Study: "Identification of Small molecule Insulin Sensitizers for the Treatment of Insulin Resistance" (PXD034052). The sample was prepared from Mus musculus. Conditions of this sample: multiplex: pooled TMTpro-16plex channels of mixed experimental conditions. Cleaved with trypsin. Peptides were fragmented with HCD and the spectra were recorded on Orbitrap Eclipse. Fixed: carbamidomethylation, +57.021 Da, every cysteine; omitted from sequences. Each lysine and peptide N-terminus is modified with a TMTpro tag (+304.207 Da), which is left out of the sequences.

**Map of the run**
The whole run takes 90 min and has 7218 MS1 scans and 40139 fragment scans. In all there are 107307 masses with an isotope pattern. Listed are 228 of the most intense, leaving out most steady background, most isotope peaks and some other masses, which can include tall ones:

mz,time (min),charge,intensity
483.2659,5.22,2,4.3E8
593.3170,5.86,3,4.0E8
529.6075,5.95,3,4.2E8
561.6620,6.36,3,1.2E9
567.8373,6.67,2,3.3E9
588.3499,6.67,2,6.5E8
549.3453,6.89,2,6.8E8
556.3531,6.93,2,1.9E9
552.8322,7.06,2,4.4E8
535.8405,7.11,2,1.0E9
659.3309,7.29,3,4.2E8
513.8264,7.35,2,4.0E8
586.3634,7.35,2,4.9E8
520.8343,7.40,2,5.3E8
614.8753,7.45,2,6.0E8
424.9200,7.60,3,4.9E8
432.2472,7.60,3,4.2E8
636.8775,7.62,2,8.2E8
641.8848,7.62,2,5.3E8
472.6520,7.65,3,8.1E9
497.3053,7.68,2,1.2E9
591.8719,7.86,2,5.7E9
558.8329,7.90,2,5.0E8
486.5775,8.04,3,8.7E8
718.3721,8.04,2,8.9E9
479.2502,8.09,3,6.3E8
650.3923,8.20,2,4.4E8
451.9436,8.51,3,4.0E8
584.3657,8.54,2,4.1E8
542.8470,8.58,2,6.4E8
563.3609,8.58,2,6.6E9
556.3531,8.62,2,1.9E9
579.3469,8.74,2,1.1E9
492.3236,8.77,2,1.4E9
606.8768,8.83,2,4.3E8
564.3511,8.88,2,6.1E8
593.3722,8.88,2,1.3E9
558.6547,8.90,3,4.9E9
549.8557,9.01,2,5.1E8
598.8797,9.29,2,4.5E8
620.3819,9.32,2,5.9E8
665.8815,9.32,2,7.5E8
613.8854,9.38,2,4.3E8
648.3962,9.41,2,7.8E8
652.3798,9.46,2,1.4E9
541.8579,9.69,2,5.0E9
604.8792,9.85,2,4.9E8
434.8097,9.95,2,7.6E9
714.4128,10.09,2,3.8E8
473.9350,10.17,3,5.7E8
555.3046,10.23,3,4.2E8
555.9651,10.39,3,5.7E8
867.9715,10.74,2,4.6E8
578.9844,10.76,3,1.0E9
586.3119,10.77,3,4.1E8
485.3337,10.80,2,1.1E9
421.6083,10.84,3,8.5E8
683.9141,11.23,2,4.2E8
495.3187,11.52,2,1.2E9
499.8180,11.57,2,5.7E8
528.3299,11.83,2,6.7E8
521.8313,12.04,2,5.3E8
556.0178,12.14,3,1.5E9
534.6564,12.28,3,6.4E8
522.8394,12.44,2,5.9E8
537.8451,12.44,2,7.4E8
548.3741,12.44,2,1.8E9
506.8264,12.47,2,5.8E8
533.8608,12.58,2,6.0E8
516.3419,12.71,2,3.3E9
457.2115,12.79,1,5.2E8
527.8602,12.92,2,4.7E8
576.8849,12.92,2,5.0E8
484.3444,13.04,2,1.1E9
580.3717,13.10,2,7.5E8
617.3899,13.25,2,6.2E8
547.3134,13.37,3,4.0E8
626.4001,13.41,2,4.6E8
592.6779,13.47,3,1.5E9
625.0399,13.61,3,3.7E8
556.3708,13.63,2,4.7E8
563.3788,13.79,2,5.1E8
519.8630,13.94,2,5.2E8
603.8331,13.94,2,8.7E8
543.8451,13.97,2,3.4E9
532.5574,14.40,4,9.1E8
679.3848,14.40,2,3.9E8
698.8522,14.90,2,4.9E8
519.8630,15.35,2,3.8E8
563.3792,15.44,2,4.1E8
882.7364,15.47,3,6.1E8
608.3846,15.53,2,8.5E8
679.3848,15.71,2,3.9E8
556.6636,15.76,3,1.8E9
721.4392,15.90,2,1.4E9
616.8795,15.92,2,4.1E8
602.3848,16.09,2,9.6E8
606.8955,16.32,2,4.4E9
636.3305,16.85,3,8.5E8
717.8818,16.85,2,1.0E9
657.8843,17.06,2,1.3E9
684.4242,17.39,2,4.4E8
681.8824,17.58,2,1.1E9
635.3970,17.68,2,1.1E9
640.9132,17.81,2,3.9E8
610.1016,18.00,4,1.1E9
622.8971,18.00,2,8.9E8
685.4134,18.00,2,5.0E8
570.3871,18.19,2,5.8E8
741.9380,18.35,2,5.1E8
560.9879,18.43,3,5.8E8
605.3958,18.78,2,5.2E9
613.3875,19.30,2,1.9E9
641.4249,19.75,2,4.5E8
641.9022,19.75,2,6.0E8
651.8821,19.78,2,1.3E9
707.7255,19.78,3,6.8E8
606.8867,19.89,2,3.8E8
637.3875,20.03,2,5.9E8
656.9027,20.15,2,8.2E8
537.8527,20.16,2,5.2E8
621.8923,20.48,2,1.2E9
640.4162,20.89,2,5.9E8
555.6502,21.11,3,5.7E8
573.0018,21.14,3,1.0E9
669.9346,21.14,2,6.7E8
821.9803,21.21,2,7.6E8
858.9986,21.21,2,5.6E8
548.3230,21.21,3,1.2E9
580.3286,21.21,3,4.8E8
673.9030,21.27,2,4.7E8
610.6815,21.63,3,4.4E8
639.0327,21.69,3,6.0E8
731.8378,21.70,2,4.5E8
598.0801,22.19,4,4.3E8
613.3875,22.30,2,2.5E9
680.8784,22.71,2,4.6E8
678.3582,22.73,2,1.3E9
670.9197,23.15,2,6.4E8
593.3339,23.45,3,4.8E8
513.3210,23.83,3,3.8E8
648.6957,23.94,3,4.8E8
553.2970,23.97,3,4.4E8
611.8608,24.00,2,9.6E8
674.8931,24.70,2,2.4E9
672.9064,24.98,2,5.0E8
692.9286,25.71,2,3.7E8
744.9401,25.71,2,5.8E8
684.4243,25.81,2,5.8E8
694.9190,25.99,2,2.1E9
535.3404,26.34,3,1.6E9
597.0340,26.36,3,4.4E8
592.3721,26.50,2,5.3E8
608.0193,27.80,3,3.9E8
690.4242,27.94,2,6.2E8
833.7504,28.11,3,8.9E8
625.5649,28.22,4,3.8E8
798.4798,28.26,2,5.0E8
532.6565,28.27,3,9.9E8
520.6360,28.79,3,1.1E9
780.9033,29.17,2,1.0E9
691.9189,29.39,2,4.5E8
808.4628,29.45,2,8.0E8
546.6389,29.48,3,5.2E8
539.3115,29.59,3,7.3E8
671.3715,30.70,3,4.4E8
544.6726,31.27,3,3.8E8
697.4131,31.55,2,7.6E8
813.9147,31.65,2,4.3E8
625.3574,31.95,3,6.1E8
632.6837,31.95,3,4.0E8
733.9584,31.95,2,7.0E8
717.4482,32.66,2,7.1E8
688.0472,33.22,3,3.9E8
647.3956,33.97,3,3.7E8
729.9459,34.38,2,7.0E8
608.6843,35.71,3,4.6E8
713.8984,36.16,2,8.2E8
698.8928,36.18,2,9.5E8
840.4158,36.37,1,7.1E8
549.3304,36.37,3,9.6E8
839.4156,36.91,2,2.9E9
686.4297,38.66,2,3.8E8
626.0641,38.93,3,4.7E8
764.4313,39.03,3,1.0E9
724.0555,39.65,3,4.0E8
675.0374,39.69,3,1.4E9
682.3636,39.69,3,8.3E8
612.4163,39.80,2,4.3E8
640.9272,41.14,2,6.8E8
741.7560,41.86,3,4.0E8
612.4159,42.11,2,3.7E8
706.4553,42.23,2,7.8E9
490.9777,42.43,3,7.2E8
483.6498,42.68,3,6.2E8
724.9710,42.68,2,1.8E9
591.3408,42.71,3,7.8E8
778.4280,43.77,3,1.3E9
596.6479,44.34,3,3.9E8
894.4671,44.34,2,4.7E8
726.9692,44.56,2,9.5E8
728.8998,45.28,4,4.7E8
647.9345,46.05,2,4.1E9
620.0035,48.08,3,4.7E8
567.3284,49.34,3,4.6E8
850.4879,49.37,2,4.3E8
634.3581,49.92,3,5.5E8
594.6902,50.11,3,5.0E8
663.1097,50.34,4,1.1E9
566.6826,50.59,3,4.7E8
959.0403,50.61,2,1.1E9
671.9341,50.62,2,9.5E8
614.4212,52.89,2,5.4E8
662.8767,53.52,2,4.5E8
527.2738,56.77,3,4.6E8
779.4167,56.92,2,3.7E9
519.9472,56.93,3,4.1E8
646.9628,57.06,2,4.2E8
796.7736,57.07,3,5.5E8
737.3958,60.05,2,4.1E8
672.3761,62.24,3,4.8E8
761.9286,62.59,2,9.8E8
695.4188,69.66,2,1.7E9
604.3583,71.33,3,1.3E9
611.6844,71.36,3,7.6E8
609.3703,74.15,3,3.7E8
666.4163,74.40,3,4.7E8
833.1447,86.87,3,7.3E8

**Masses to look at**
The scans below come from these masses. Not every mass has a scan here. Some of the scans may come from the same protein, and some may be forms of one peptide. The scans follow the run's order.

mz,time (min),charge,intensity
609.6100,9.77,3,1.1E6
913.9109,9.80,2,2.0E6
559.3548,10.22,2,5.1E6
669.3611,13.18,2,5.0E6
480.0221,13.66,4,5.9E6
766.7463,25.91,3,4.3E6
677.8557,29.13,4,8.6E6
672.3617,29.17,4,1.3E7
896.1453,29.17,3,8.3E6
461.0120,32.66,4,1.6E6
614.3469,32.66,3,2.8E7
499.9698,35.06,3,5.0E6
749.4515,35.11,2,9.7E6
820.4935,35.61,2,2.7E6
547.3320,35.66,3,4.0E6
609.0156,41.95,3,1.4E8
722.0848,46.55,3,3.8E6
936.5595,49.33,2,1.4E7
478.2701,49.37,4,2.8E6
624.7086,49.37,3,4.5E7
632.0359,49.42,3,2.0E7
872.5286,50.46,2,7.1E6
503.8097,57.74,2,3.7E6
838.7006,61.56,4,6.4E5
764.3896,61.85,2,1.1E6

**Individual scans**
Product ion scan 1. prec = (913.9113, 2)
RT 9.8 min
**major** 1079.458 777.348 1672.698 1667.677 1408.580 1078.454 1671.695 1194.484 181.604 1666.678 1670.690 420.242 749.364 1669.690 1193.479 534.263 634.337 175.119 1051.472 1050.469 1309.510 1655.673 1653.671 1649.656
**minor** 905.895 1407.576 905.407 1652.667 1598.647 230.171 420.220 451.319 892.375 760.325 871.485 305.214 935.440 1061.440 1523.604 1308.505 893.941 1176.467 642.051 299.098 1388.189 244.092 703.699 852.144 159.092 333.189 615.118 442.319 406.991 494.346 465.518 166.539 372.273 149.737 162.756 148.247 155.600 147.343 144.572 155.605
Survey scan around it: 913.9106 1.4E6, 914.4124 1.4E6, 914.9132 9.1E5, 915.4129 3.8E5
Potential peptides:
  DVDDWDNENSSAR (confident, 99%)
Matched peaks:
159.09,W immonium
175.12,y1
305.21,cleaved tag
333.19,y3
420.22,y4
420.24,b1
534.26,y5
634.34,b3
749.36,b4
760.33,y7-NH3
777.35,y7
892.38,y8
935.44,b5
1050.47,b6
1051.47,b6 isotope
1078.45,y9
1193.48,y10
1308.51,y11

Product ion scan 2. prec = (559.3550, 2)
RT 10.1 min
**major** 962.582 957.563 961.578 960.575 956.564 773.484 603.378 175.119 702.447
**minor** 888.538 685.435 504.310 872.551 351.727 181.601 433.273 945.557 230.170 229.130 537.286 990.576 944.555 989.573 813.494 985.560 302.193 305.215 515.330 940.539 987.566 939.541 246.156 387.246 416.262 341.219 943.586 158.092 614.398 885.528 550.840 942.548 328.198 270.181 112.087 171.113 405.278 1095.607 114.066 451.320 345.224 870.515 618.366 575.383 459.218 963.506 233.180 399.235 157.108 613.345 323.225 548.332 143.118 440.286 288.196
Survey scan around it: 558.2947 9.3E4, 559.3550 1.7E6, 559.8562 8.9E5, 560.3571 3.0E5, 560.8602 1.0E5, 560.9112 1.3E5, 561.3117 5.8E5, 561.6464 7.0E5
Potential peptides:
  QAVVAVAR (confident, 99%)
Matched peaks:
112.09,R-NH3 immonium
157.11,y1-H2O
158.09,y1-NH3
175.12,y1
229.13,y2-NH3
246.16,y2
270.18,int AVV
305.22,cleaved tag
328.20,y3-NH3
341.22,int AVVA
345.22,y3
399.24,y4-NH3
405.28,a1
416.26,y4
433.27,b1
504.31,b2
515.33,y5
550.84,precursor-NH3++
575.38,a3
603.38,b3
614.40,y6
685.44,y7
702.45,b4
773.48,b5
872.55,b6
943.59,b7

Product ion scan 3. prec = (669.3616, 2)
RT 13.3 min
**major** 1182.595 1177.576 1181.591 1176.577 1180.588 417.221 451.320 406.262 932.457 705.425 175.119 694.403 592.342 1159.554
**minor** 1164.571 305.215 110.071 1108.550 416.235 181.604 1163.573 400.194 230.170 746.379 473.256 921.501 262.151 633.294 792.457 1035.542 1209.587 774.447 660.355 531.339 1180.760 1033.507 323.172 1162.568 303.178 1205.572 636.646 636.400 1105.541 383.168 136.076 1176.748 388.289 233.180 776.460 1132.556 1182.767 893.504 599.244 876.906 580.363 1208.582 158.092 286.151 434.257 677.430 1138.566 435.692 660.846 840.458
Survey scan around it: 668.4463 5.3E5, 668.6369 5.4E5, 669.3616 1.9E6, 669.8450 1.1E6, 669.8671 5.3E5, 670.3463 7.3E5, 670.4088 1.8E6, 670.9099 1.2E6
Potential peptides:
  TWLSENQR (confident, 99%)
Matched peaks:
158.09,y1-NH3
175.12,y1
286.15,y2-NH3
303.18,y2
305.22,cleaved tag
400.19,y3-NH3
406.26,b1
417.22,y3
592.34,b2
633.29,y5
660.36,precursor-H2O++
660.85,precursor-NH3++
677.43,a3
705.43,b3
746.38,y6
774.45,b4-H2O
792.46,b4
893.50,a5
921.50,b5
932.46,y7
1035.54,b6

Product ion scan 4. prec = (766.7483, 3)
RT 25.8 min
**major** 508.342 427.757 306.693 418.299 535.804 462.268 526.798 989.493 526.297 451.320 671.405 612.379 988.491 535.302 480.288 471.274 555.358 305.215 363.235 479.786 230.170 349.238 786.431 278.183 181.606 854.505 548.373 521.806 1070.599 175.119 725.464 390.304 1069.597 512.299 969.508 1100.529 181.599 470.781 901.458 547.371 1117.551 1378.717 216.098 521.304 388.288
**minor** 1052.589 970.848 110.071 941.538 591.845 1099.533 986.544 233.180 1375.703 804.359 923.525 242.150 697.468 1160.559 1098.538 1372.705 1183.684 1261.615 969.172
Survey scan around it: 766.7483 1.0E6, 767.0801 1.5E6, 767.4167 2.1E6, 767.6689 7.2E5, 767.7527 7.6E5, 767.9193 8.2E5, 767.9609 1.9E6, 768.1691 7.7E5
Potential peptides:
  LHGLESQIQSDDYGK (confident, 99%)
Matched peaks:
110.07,H immonium
216.10,int SQ
242.15,int QI
278.18,b2++
305.22,cleaved tag
306.69,b3++
363.24,b4++
390.30,a1
418.30,b1
427.76,b5++
451.32,y1
462.27,b6-H2O++
471.27,b6++
508.34,y2
526.30,b7-H2O++
526.80,b7-H2O++ isotope
535.30,b7++
535.80,b7++ isotope
555.36,b2
591.85,b8++
612.38,b3
671.41,y3
697.47,a4
725.46,b4
786.43,y4
854.51,b5
901.46,y5
923.53,b6-H2O
941.54,b6
988.49,y6
989.49,y6 isotope
1069.60,b7
1070.60,b7 isotope
1098.54,y7-H2O
1099.53,y7-NH3

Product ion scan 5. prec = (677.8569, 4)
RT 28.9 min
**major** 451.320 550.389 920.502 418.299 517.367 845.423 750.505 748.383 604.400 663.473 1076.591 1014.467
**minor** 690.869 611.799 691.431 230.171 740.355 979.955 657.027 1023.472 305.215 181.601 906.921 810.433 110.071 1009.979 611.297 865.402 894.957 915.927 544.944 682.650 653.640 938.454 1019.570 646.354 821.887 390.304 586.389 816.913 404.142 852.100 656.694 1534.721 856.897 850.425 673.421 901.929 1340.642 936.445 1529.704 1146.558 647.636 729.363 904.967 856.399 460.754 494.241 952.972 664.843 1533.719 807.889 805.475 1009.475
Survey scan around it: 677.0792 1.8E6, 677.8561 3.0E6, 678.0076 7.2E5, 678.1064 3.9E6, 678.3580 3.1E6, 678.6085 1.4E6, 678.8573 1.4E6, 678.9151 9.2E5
Potential peptides:
  IVSSNDVGHDEYSTQSLVK + a sodium ion in place of a proton (+21.982 Da) (site open) (probable, 90%)
Matched peaks:
110.07,H immonium
305.22,cleaved tag
390.30,a1
404.14,int SSND
418.30,b1
451.32,y1
517.37,b2
544.94,y11+++
550.39,y2
586.39,b3-H2O
604.40,b3
663.47,y3
664.84,b10++
673.42,b4-H2O
690.87,y9++
691.43,b4
740.36,b11++
748.38,y10++
750.51,y4
805.48,b5
816.91,y11++
821.89,b12++
845.42,y12++
856.40,b13-H2O++
856.90,b13-NH3++
865.40,b13++
894.96,y13++
906.92,b14-H2O++
915.93,b14++
920.50,b6
979.96,b15++
1014.47,b16-H2O++
1019.57,b7
1023.47,b16++
1076.59,b8

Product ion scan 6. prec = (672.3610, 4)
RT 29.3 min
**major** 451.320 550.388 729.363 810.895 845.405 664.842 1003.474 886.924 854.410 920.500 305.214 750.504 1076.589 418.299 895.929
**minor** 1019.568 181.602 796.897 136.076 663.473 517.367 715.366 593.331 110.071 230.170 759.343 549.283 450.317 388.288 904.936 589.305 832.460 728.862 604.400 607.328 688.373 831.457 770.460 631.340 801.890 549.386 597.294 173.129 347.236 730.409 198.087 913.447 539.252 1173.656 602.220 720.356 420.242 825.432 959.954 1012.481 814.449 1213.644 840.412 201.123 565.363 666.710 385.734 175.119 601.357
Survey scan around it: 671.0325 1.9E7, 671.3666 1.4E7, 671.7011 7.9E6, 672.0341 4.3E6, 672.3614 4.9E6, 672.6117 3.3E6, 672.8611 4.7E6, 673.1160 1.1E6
Compared with scan 5, the neutral mass is about 21.98 Da lighter. The peaks in common include scan 5's b6, b7, b8, b10++, y1, y2, y3 and y4. Shifted by that mass, divided by the ion's charge: scan 5's b11++ to 729.36, b12++ to 810.90, b13++ to 854.41, b14++ to 904.94, b16++ to 1012.48.
Potential peptides:
  IVSSNDVGHDEYSTQSLVK (confident, 99%)
Matched peaks:
110.07,H immonium
136.08,Y immonium
173.13,int SL-CO
201.12,int SL
305.21,cleaved tag
418.30,b1
451.32,y1
517.37,b2
550.39,y2
604.40,b3
607.33,b9++
663.47,y3
664.84,b10++
720.36,b11-H2O++
729.36,b11++
750.50,y4
801.89,b12-H2O++
810.90,b12++
825.43,y12-H2O++
845.41,b13-H2O++
854.41,b13++
895.93,b14-H2O++
904.94,b14++
920.50,b6
959.95,b15-H2O++
1003.47,b16-H2O++
1012.48,b16++
1019.57,b7
1076.59,b8
1213.64,b9

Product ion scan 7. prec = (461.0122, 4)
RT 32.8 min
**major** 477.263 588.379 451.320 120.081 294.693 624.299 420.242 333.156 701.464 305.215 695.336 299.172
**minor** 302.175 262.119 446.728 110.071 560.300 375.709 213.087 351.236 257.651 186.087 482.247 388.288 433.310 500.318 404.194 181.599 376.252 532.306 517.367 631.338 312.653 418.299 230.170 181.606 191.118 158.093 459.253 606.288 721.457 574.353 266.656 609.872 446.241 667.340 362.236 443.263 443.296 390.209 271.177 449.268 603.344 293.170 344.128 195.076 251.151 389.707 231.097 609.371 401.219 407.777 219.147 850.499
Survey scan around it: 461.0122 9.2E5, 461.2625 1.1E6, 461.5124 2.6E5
Potential peptides:
  DGM[Oxidation]AFNALIHK (confident, 99%)
Matched peaks:
110.07,H immonium
120.08,F immonium
158.09,int NA-CO
186.09,int NA
251.15,int IH
262.12,int FN
294.69,y2++
299.17,int NAL
305.22,cleaved tag
333.16,int AFN
351.24,y3++
404.19,int AFNA
407.78,y4++
420.24,b1
433.31,y1-H2O
443.30,y5++
446.24,int FNAL
449.27,a2
451.32,y1
459.25,b2-H2O
477.26,b2
500.32,y6++
560.30,b3-CH4SO
588.38,y2
606.29,b3-H2O
609.37,y8++
624.30,b3
631.34,b4-CH4SO
667.34,a4
695.34,b4
701.46,y3

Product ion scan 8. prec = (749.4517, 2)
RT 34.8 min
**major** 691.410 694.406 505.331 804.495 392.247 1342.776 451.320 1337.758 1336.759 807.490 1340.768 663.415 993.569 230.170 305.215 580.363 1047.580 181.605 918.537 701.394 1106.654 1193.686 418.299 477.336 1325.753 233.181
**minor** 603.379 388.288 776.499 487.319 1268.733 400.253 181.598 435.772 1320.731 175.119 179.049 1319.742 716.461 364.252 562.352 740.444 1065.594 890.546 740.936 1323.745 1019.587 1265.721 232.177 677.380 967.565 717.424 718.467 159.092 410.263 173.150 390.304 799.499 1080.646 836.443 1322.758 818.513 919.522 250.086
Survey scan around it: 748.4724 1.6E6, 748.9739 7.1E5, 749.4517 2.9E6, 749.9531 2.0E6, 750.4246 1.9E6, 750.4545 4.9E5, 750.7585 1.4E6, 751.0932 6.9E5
Potential peptides:
  SLWINEK (confident, 99%)
Matched peaks:
159.09,W immonium
305.22,cleaved tag
364.25,a1
392.25,b1
451.32,y1
477.34,a2
487.32,b2-H2O
505.33,b2
562.35,y2-H2O
580.36,y2
663.42,a3
677.38,y3-NH3
691.41,b3
694.41,y3
740.44,precursor-H2O++
740.94,precursor-NH3++
776.50,a4
804.50,b4
807.49,y4
890.55,a5
918.54,b5
993.57,y5
1019.59,a6
1047.58,b6
1106.65,y6

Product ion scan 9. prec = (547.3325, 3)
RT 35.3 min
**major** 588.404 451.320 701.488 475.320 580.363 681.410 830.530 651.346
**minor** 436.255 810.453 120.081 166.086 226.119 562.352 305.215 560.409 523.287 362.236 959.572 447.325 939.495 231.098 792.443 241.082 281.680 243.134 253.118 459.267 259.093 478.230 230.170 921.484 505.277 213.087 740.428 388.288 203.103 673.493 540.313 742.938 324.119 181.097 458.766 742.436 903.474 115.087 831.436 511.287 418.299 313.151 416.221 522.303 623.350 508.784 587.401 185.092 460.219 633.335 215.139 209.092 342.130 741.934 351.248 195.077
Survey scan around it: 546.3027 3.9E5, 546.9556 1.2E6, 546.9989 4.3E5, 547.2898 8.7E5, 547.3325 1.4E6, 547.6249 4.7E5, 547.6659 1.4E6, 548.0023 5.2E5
Potential peptides:
  GLLIEETEK (confident, 99%)
Matched peaks:
203.10,int ET-CO
213.09,int ET-H2O
215.14,int IE-CO
231.10,int ET
241.08,int EE-H2O
243.13,int IE
259.09,int EE
281.68,y2-H2O++
305.22,cleaved tag
362.24,b1
447.33,a2
451.32,y1
475.32,b2
560.41,a3
562.35,y2-H2O
580.36,y2
588.40,b3
673.49,a4
681.41,y3
701.49,b4
792.44,y4-H2O
810.45,y4
830.53,b5
921.48,y5-H2O
939.50,y5
959.57,b6

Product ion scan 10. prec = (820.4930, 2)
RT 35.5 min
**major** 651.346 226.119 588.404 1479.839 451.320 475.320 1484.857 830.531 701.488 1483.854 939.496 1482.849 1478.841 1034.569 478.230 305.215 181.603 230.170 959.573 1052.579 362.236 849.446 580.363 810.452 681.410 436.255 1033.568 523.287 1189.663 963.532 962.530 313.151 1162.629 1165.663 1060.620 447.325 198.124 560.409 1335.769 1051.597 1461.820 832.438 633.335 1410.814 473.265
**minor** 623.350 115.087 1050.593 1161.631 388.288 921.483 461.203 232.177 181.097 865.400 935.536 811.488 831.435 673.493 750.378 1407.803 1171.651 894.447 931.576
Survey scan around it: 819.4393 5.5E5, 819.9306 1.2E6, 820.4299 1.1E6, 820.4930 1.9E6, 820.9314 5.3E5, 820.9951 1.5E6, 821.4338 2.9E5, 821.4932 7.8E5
The same neutral mass as scan 9, at another charge and at about the same time. Recurring here: that scan's b4, b5, b6, y1, y2, y3, y4 and y5.
Potential peptides:
  GLLIEETEK (confident, 99%)
Matched peaks:
305.22,cleaved tag
362.24,b1
447.33,a2
451.32,y1
475.32,b2
560.41,a3
580.36,y2
588.40,b3
673.49,a4
681.41,y3
701.49,b4
810.45,y4
811.49,precursor-H2O++
830.53,b5
921.48,y5-H2O
931.58,a6
939.50,y5
959.57,b6
1034.57,y6-H2O
1052.58,y6
1060.62,b7
1165.66,y7
1171.65,b8-H2O
1189.66,b8

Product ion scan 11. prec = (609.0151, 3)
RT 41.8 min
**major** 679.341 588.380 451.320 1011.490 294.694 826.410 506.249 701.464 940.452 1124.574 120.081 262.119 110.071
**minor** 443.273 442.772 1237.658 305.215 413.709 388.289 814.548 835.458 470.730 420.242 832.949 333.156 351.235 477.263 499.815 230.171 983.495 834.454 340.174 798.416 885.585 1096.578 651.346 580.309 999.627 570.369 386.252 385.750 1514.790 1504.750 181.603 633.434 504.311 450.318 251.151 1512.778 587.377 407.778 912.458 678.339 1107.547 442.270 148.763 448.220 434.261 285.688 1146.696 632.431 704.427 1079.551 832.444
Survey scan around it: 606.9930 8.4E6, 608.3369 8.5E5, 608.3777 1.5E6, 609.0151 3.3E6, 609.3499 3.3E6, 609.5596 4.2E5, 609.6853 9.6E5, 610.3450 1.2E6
Relative to scan 7, the neutral mass is about 16.00 Da lighter. The peaks in common include scan 7's b1, b2, y1, y2, y2++, y3, y3++ and y4++. Shifted by that mass: scan 7's b4 to 679.34.
Potential peptides:
  DGMAFNALIHK (confident, 99%)
Matched peaks:
110.07,H immonium
120.08,F immonium
251.15,int IH
262.12,int FN
294.69,y2++
305.22,cleaved tag
333.16,int AFN
351.24,y3++
407.78,y4++
420.24,b1
451.32,y1
477.26,b2
570.37,y2-H2O
580.31,a3
588.38,y2
651.35,a4
679.34,b4
701.46,y3
798.42,a5
814.55,y4
826.41,b5
885.59,y5
912.46,a6
940.45,b6
983.50,a7
999.63,y6
1011.49,b7
1096.58,a8
1107.55,b8-NH3
1124.57,b8
1146.70,y7
1237.66,b9

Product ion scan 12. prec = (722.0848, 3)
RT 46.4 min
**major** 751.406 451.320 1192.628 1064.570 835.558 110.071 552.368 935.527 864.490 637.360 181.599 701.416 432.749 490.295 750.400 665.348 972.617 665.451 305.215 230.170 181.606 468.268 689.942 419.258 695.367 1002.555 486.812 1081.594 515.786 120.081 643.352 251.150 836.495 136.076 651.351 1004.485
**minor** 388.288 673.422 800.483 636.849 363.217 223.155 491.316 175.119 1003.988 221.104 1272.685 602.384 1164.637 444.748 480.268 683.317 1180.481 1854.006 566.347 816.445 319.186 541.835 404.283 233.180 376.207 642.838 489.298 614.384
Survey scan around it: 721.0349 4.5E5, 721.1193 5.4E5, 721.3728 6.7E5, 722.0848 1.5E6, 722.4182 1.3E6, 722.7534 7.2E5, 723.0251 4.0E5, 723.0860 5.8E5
Potential peptides:
  NAFNLAEQHLGLTK (confident, 99%)
Matched peaks:
110.07,H immonium
120.08,F immonium
223.16,int HL-CO
251.15,int HL
305.22,cleaved tag
419.26,b1
451.32,y1
486.81,y6++
490.30,b2
541.84,y7-H2O++
552.37,y2
637.36,b3
665.35,b9++
665.45,y3
750.40,b11++
751.41,b4
835.56,y5
836.50,a5
864.49,b5
935.53,b6
972.62,y6
1064.57,b7
1164.64,a8
1192.63,b8

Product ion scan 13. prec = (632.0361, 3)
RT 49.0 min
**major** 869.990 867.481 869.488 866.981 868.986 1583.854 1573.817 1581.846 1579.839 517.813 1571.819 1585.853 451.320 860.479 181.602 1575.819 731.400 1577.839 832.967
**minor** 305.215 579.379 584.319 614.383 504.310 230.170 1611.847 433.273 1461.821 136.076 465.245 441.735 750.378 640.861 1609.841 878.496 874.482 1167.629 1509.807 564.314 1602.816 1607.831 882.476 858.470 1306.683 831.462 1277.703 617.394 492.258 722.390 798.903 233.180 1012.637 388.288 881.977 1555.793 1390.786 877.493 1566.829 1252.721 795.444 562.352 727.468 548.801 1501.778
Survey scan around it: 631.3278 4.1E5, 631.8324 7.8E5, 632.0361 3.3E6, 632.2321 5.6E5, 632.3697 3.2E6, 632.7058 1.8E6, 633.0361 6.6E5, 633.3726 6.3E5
Potential peptides:
  QALQDTLALYK plus a sodium ion in place of a proton (+21.982 Da), site not determined (possible, 40%)
Matched peaks:
136.08,Y immonium
305.22,cleaved tag
433.27,b1
451.32,y1
504.31,b2
614.38,y2
617.39,b3
727.47,y3
1012.64,y6
1167.63,b8
1277.70,y8
1390.79,y9
1461.82,y10

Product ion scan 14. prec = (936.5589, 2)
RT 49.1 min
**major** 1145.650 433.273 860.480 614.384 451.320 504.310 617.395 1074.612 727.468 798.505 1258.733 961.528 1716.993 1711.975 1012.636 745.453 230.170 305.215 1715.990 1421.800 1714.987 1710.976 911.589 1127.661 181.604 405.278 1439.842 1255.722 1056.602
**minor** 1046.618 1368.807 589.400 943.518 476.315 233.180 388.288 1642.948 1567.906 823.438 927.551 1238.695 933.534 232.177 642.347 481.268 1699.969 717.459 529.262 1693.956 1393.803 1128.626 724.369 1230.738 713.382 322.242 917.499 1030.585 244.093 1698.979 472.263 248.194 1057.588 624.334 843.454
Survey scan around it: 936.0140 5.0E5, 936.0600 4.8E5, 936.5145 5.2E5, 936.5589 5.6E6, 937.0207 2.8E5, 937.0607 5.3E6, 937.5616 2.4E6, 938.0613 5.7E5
Potential peptides:
  QALQDTLALYK (confident, 99%)
Matched peaks:
244.09,int QD
305.22,cleaved tag
405.28,a1
433.27,b1
451.32,y1
476.32,a2
504.31,b2
589.40,a3
614.38,y2
617.40,b3
717.46,a4
727.47,y3
745.45,b4
798.51,y4
843.45,b5-NH3
860.48,b5
911.59,y5
927.55,precursor-H2O++
933.53,a6
943.52,b6-H2O
961.53,b6
1012.64,y6
1046.62,a7
1056.60,b7-H2O
1057.59,b7-NH3
1074.61,b7
1127.66,y7
1128.63,b8-NH3
1145.65,b8
1230.74,a9
1238.70,y8-NH3
1255.72,y8
1258.73,b9
1368.81,y9
1393.80,a10
1421.80,b10
1439.84,y10

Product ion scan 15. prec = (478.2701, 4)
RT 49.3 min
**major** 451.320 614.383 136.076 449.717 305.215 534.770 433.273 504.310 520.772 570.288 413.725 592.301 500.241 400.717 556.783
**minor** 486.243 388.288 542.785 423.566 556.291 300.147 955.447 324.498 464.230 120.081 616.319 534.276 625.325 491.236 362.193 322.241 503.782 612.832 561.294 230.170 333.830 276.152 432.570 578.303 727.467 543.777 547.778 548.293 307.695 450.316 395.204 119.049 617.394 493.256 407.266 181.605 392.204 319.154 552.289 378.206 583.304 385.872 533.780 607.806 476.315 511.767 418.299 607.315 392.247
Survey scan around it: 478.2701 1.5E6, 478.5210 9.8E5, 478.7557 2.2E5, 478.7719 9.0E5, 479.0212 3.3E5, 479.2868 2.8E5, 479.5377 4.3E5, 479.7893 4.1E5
Relative to scan 14, the neutral mass is about 37.95 Da heavier. Recurring here: that scan's b1, b2, b3, y1, y2 and y3.
Potential peptides:
  QALQDTLALYK, carrying a calcium ion in place of two protons (+37.947 Da) at an undetermined site (probable, 90%)
Matched peaks:
136.08,Y immonium
305.22,cleaved tag
307.70,y2++
433.27,b1
451.32,y1
476.32,a2
504.31,b2
583.30,y7++
614.38,y2
617.39,b3
727.47,y3

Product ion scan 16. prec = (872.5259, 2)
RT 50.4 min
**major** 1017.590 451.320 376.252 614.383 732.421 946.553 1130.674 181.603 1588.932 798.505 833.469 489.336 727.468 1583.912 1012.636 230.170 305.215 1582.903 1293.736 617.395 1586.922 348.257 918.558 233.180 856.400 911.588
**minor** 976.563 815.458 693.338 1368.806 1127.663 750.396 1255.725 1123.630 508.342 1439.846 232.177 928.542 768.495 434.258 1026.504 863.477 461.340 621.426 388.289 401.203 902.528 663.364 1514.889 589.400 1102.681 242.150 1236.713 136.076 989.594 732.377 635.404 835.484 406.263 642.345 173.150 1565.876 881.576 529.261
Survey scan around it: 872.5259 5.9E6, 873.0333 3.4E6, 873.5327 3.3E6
Relative to scan 14, the neutral mass is about 128.07 Da lighter. Recurring here: that scan's y2, y3, y4, y5, y6, y7, y8 and y9. Shifted by that mass: that scan's b2 to 376.25 (b1 here), b3 to 489.34 (b2 here), b4 to 617.40 (b3 here), b5 to 732.42 (b4 here), b6 to 833.47 (b5 here).
Potential peptides:
  ALQDTLALYK (confident, 99%)
Matched peaks:
136.08,Y immonium
242.15,int LQ
305.22,cleaved tag
348.26,a1
376.25,b1
401.20,int DTLA
451.32,y1
461.34,a2
489.34,b2
589.40,a3
614.38,y2
617.40,b3
727.47,y3
732.42,b4
798.51,y4
815.46,b5-H2O
833.47,b5
911.59,y5
918.56,a6
928.54,b6-H2O
946.55,b6
989.59,a7
1012.64,y6
1017.59,b7
1102.68,a8
1127.66,y7
1130.67,b8
1255.73,y8
1293.74,b9
1368.81,y9

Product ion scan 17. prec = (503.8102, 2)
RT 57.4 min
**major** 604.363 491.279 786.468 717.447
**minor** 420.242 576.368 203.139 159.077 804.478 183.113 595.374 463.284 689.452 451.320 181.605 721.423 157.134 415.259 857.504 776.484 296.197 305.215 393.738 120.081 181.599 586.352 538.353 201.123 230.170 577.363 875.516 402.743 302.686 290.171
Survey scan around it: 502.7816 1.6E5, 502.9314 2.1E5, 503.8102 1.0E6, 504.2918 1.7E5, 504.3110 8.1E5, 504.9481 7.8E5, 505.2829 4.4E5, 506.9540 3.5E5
Potential peptides:
  DALLSAL (confident, 98%)
Matched peaks:
159.08,int SA
183.11,int LS-H2O
201.12,int LS
203.14,y2
290.17,y3
305.22,cleaved tag
420.24,b1
463.28,a2
491.28,b2
576.37,a3
586.35,b3-H2O
604.36,b3
689.45,a4
717.45,b4
776.48,a5
786.47,b5-H2O
804.48,b5
857.50,b6-H2O
875.52,b6

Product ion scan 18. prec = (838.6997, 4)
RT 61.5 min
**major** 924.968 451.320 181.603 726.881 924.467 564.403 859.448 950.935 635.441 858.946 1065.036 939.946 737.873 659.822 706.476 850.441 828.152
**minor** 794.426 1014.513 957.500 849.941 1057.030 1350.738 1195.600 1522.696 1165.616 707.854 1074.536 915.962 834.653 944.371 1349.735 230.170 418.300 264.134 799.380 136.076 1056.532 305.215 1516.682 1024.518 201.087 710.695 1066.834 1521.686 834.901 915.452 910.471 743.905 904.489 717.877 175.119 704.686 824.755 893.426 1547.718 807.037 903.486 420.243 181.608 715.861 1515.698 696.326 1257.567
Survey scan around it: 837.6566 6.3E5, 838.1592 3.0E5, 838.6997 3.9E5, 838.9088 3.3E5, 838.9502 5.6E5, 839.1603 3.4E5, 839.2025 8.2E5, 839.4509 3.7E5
Potential peptides:
  LNNQEYVLAHTEMPTTLEGAEAAIK (confident, 99%)
Matched peaks:
136.08,Y immonium
201.09,int AE
305.22,cleaved tag
418.30,b1
451.32,y1
564.40,y2
635.44,y3
706.48,y4
743.91,b10++
794.43,b11++
849.94,b12-H2O++
850.44,b12-NH3++
858.95,b12++
859.45,b12++ isotope
903.49,b5
904.49,b5 isotope
915.96,b13-NH3++
924.47,b13++
924.97,b13++ isotope
1014.51,b15-H2O++
1065.04,b16-H2O++
1165.62,b7
1349.74,b9
1350.74,b9 isotope

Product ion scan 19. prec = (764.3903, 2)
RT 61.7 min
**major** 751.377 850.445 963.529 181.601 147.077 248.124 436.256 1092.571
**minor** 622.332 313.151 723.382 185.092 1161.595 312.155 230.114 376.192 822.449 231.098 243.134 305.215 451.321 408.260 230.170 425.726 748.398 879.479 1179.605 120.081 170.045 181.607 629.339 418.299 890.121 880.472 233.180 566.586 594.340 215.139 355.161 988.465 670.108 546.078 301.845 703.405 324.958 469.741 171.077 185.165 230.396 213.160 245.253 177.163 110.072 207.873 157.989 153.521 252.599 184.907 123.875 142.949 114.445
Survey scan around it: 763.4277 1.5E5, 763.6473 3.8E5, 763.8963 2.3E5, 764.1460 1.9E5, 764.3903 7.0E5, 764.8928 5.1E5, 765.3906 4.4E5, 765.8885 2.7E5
Potential peptides:
  MWEVLESTTQ (confident, 99%)
Matched peaks:
147.08,y1
185.17,int VL-CO
213.16,int VL
215.14,int LE-CO
230.11,y2-H2O
231.10,y2-NH3
243.13,int LE
248.12,y2
305.22,cleaved tag
408.26,a1
436.26,b1
594.34,a2
622.33,b2
723.38,a3
751.38,b3
822.45,a4
850.45,b4
963.53,b5
1092.57,b6
1161.60,b7-H2O
1179.61,b7

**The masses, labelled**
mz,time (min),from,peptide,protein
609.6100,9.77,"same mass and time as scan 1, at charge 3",DVDDWDNENSSAR,Sptbn1
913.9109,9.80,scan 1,DVDDWDNENSSAR,Sptbn1
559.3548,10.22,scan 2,QAVVAVAR,Sptbn1
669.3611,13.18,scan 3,TWLSENQR,Sptbn1
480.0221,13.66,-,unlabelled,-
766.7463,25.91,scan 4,LHGLESQIQSDDYGK,Sptbn1
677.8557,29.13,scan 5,"IVSSNDVGHDEYSTQSLVK, carrying a sodium ion in place of a proton (+21.982 Da) at an undetermined site",Sptbn1
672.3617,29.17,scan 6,IVSSNDVGHDEYSTQSLVK,Sptbn1
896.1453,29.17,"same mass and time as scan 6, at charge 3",IVSSNDVGHDEYSTQSLVK,Sptbn1
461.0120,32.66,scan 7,DGM[Oxidation]AFNALIHK,Sptbn1
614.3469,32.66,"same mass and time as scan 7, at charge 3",DGM[Oxidation]AFNALIHK,Sptbn1
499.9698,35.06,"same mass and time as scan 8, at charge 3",SLWINEK,Sptbn1
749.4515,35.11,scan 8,SLWINEK,Sptbn1
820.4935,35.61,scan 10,GLLIEETEK,Sptbn1
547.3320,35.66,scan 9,GLLIEETEK,Sptbn1
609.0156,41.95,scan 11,DGMAFNALIHK,Sptbn1
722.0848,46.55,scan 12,NAFNLAEQHLGLTK,Sptbn1
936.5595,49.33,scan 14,QALQDTLALYK,Sptbn1
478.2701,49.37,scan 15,"QALQDTLALYK and a calcium ion in place of two protons (+37.947 Da), position not fixed by the fragments",Sptbn1
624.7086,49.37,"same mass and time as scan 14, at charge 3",QALQDTLALYK,Sptbn1
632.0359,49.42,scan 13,QALQDTLALYK with a sodium ion in place of a proton (+21.982 Da) (unlocalised) (only a guess),"Sptbn1, if the peptide is right"
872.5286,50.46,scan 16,ALQDTLALYK,Sptbn1
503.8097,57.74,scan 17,DALLSAL,Sptbn1
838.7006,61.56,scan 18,LNNQEYVLAHTEMPTTLEGAEAAIK,Sptbn1
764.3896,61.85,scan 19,MWEVLESTTQ,Sptbn1

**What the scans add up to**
- Scans 1, 2, 3, 4, 5, 6, 7, 8, 9, 10, 11, 12, 14, 15, 16, 17, 18 and 19: 14 peptides of Spectrin beta chain, non-erythrocytic 1 (Sptbn1, Q62261). These scans cover residues 26-38, 204-214, 236-249, 436-443, 479-486, 766-784, 843-853, 949-955, 1185-1209, 1288-1294, 1361-1370, 1396-1410 and 1575-1583 of its 2363 residues. Scan 13 may belong here too.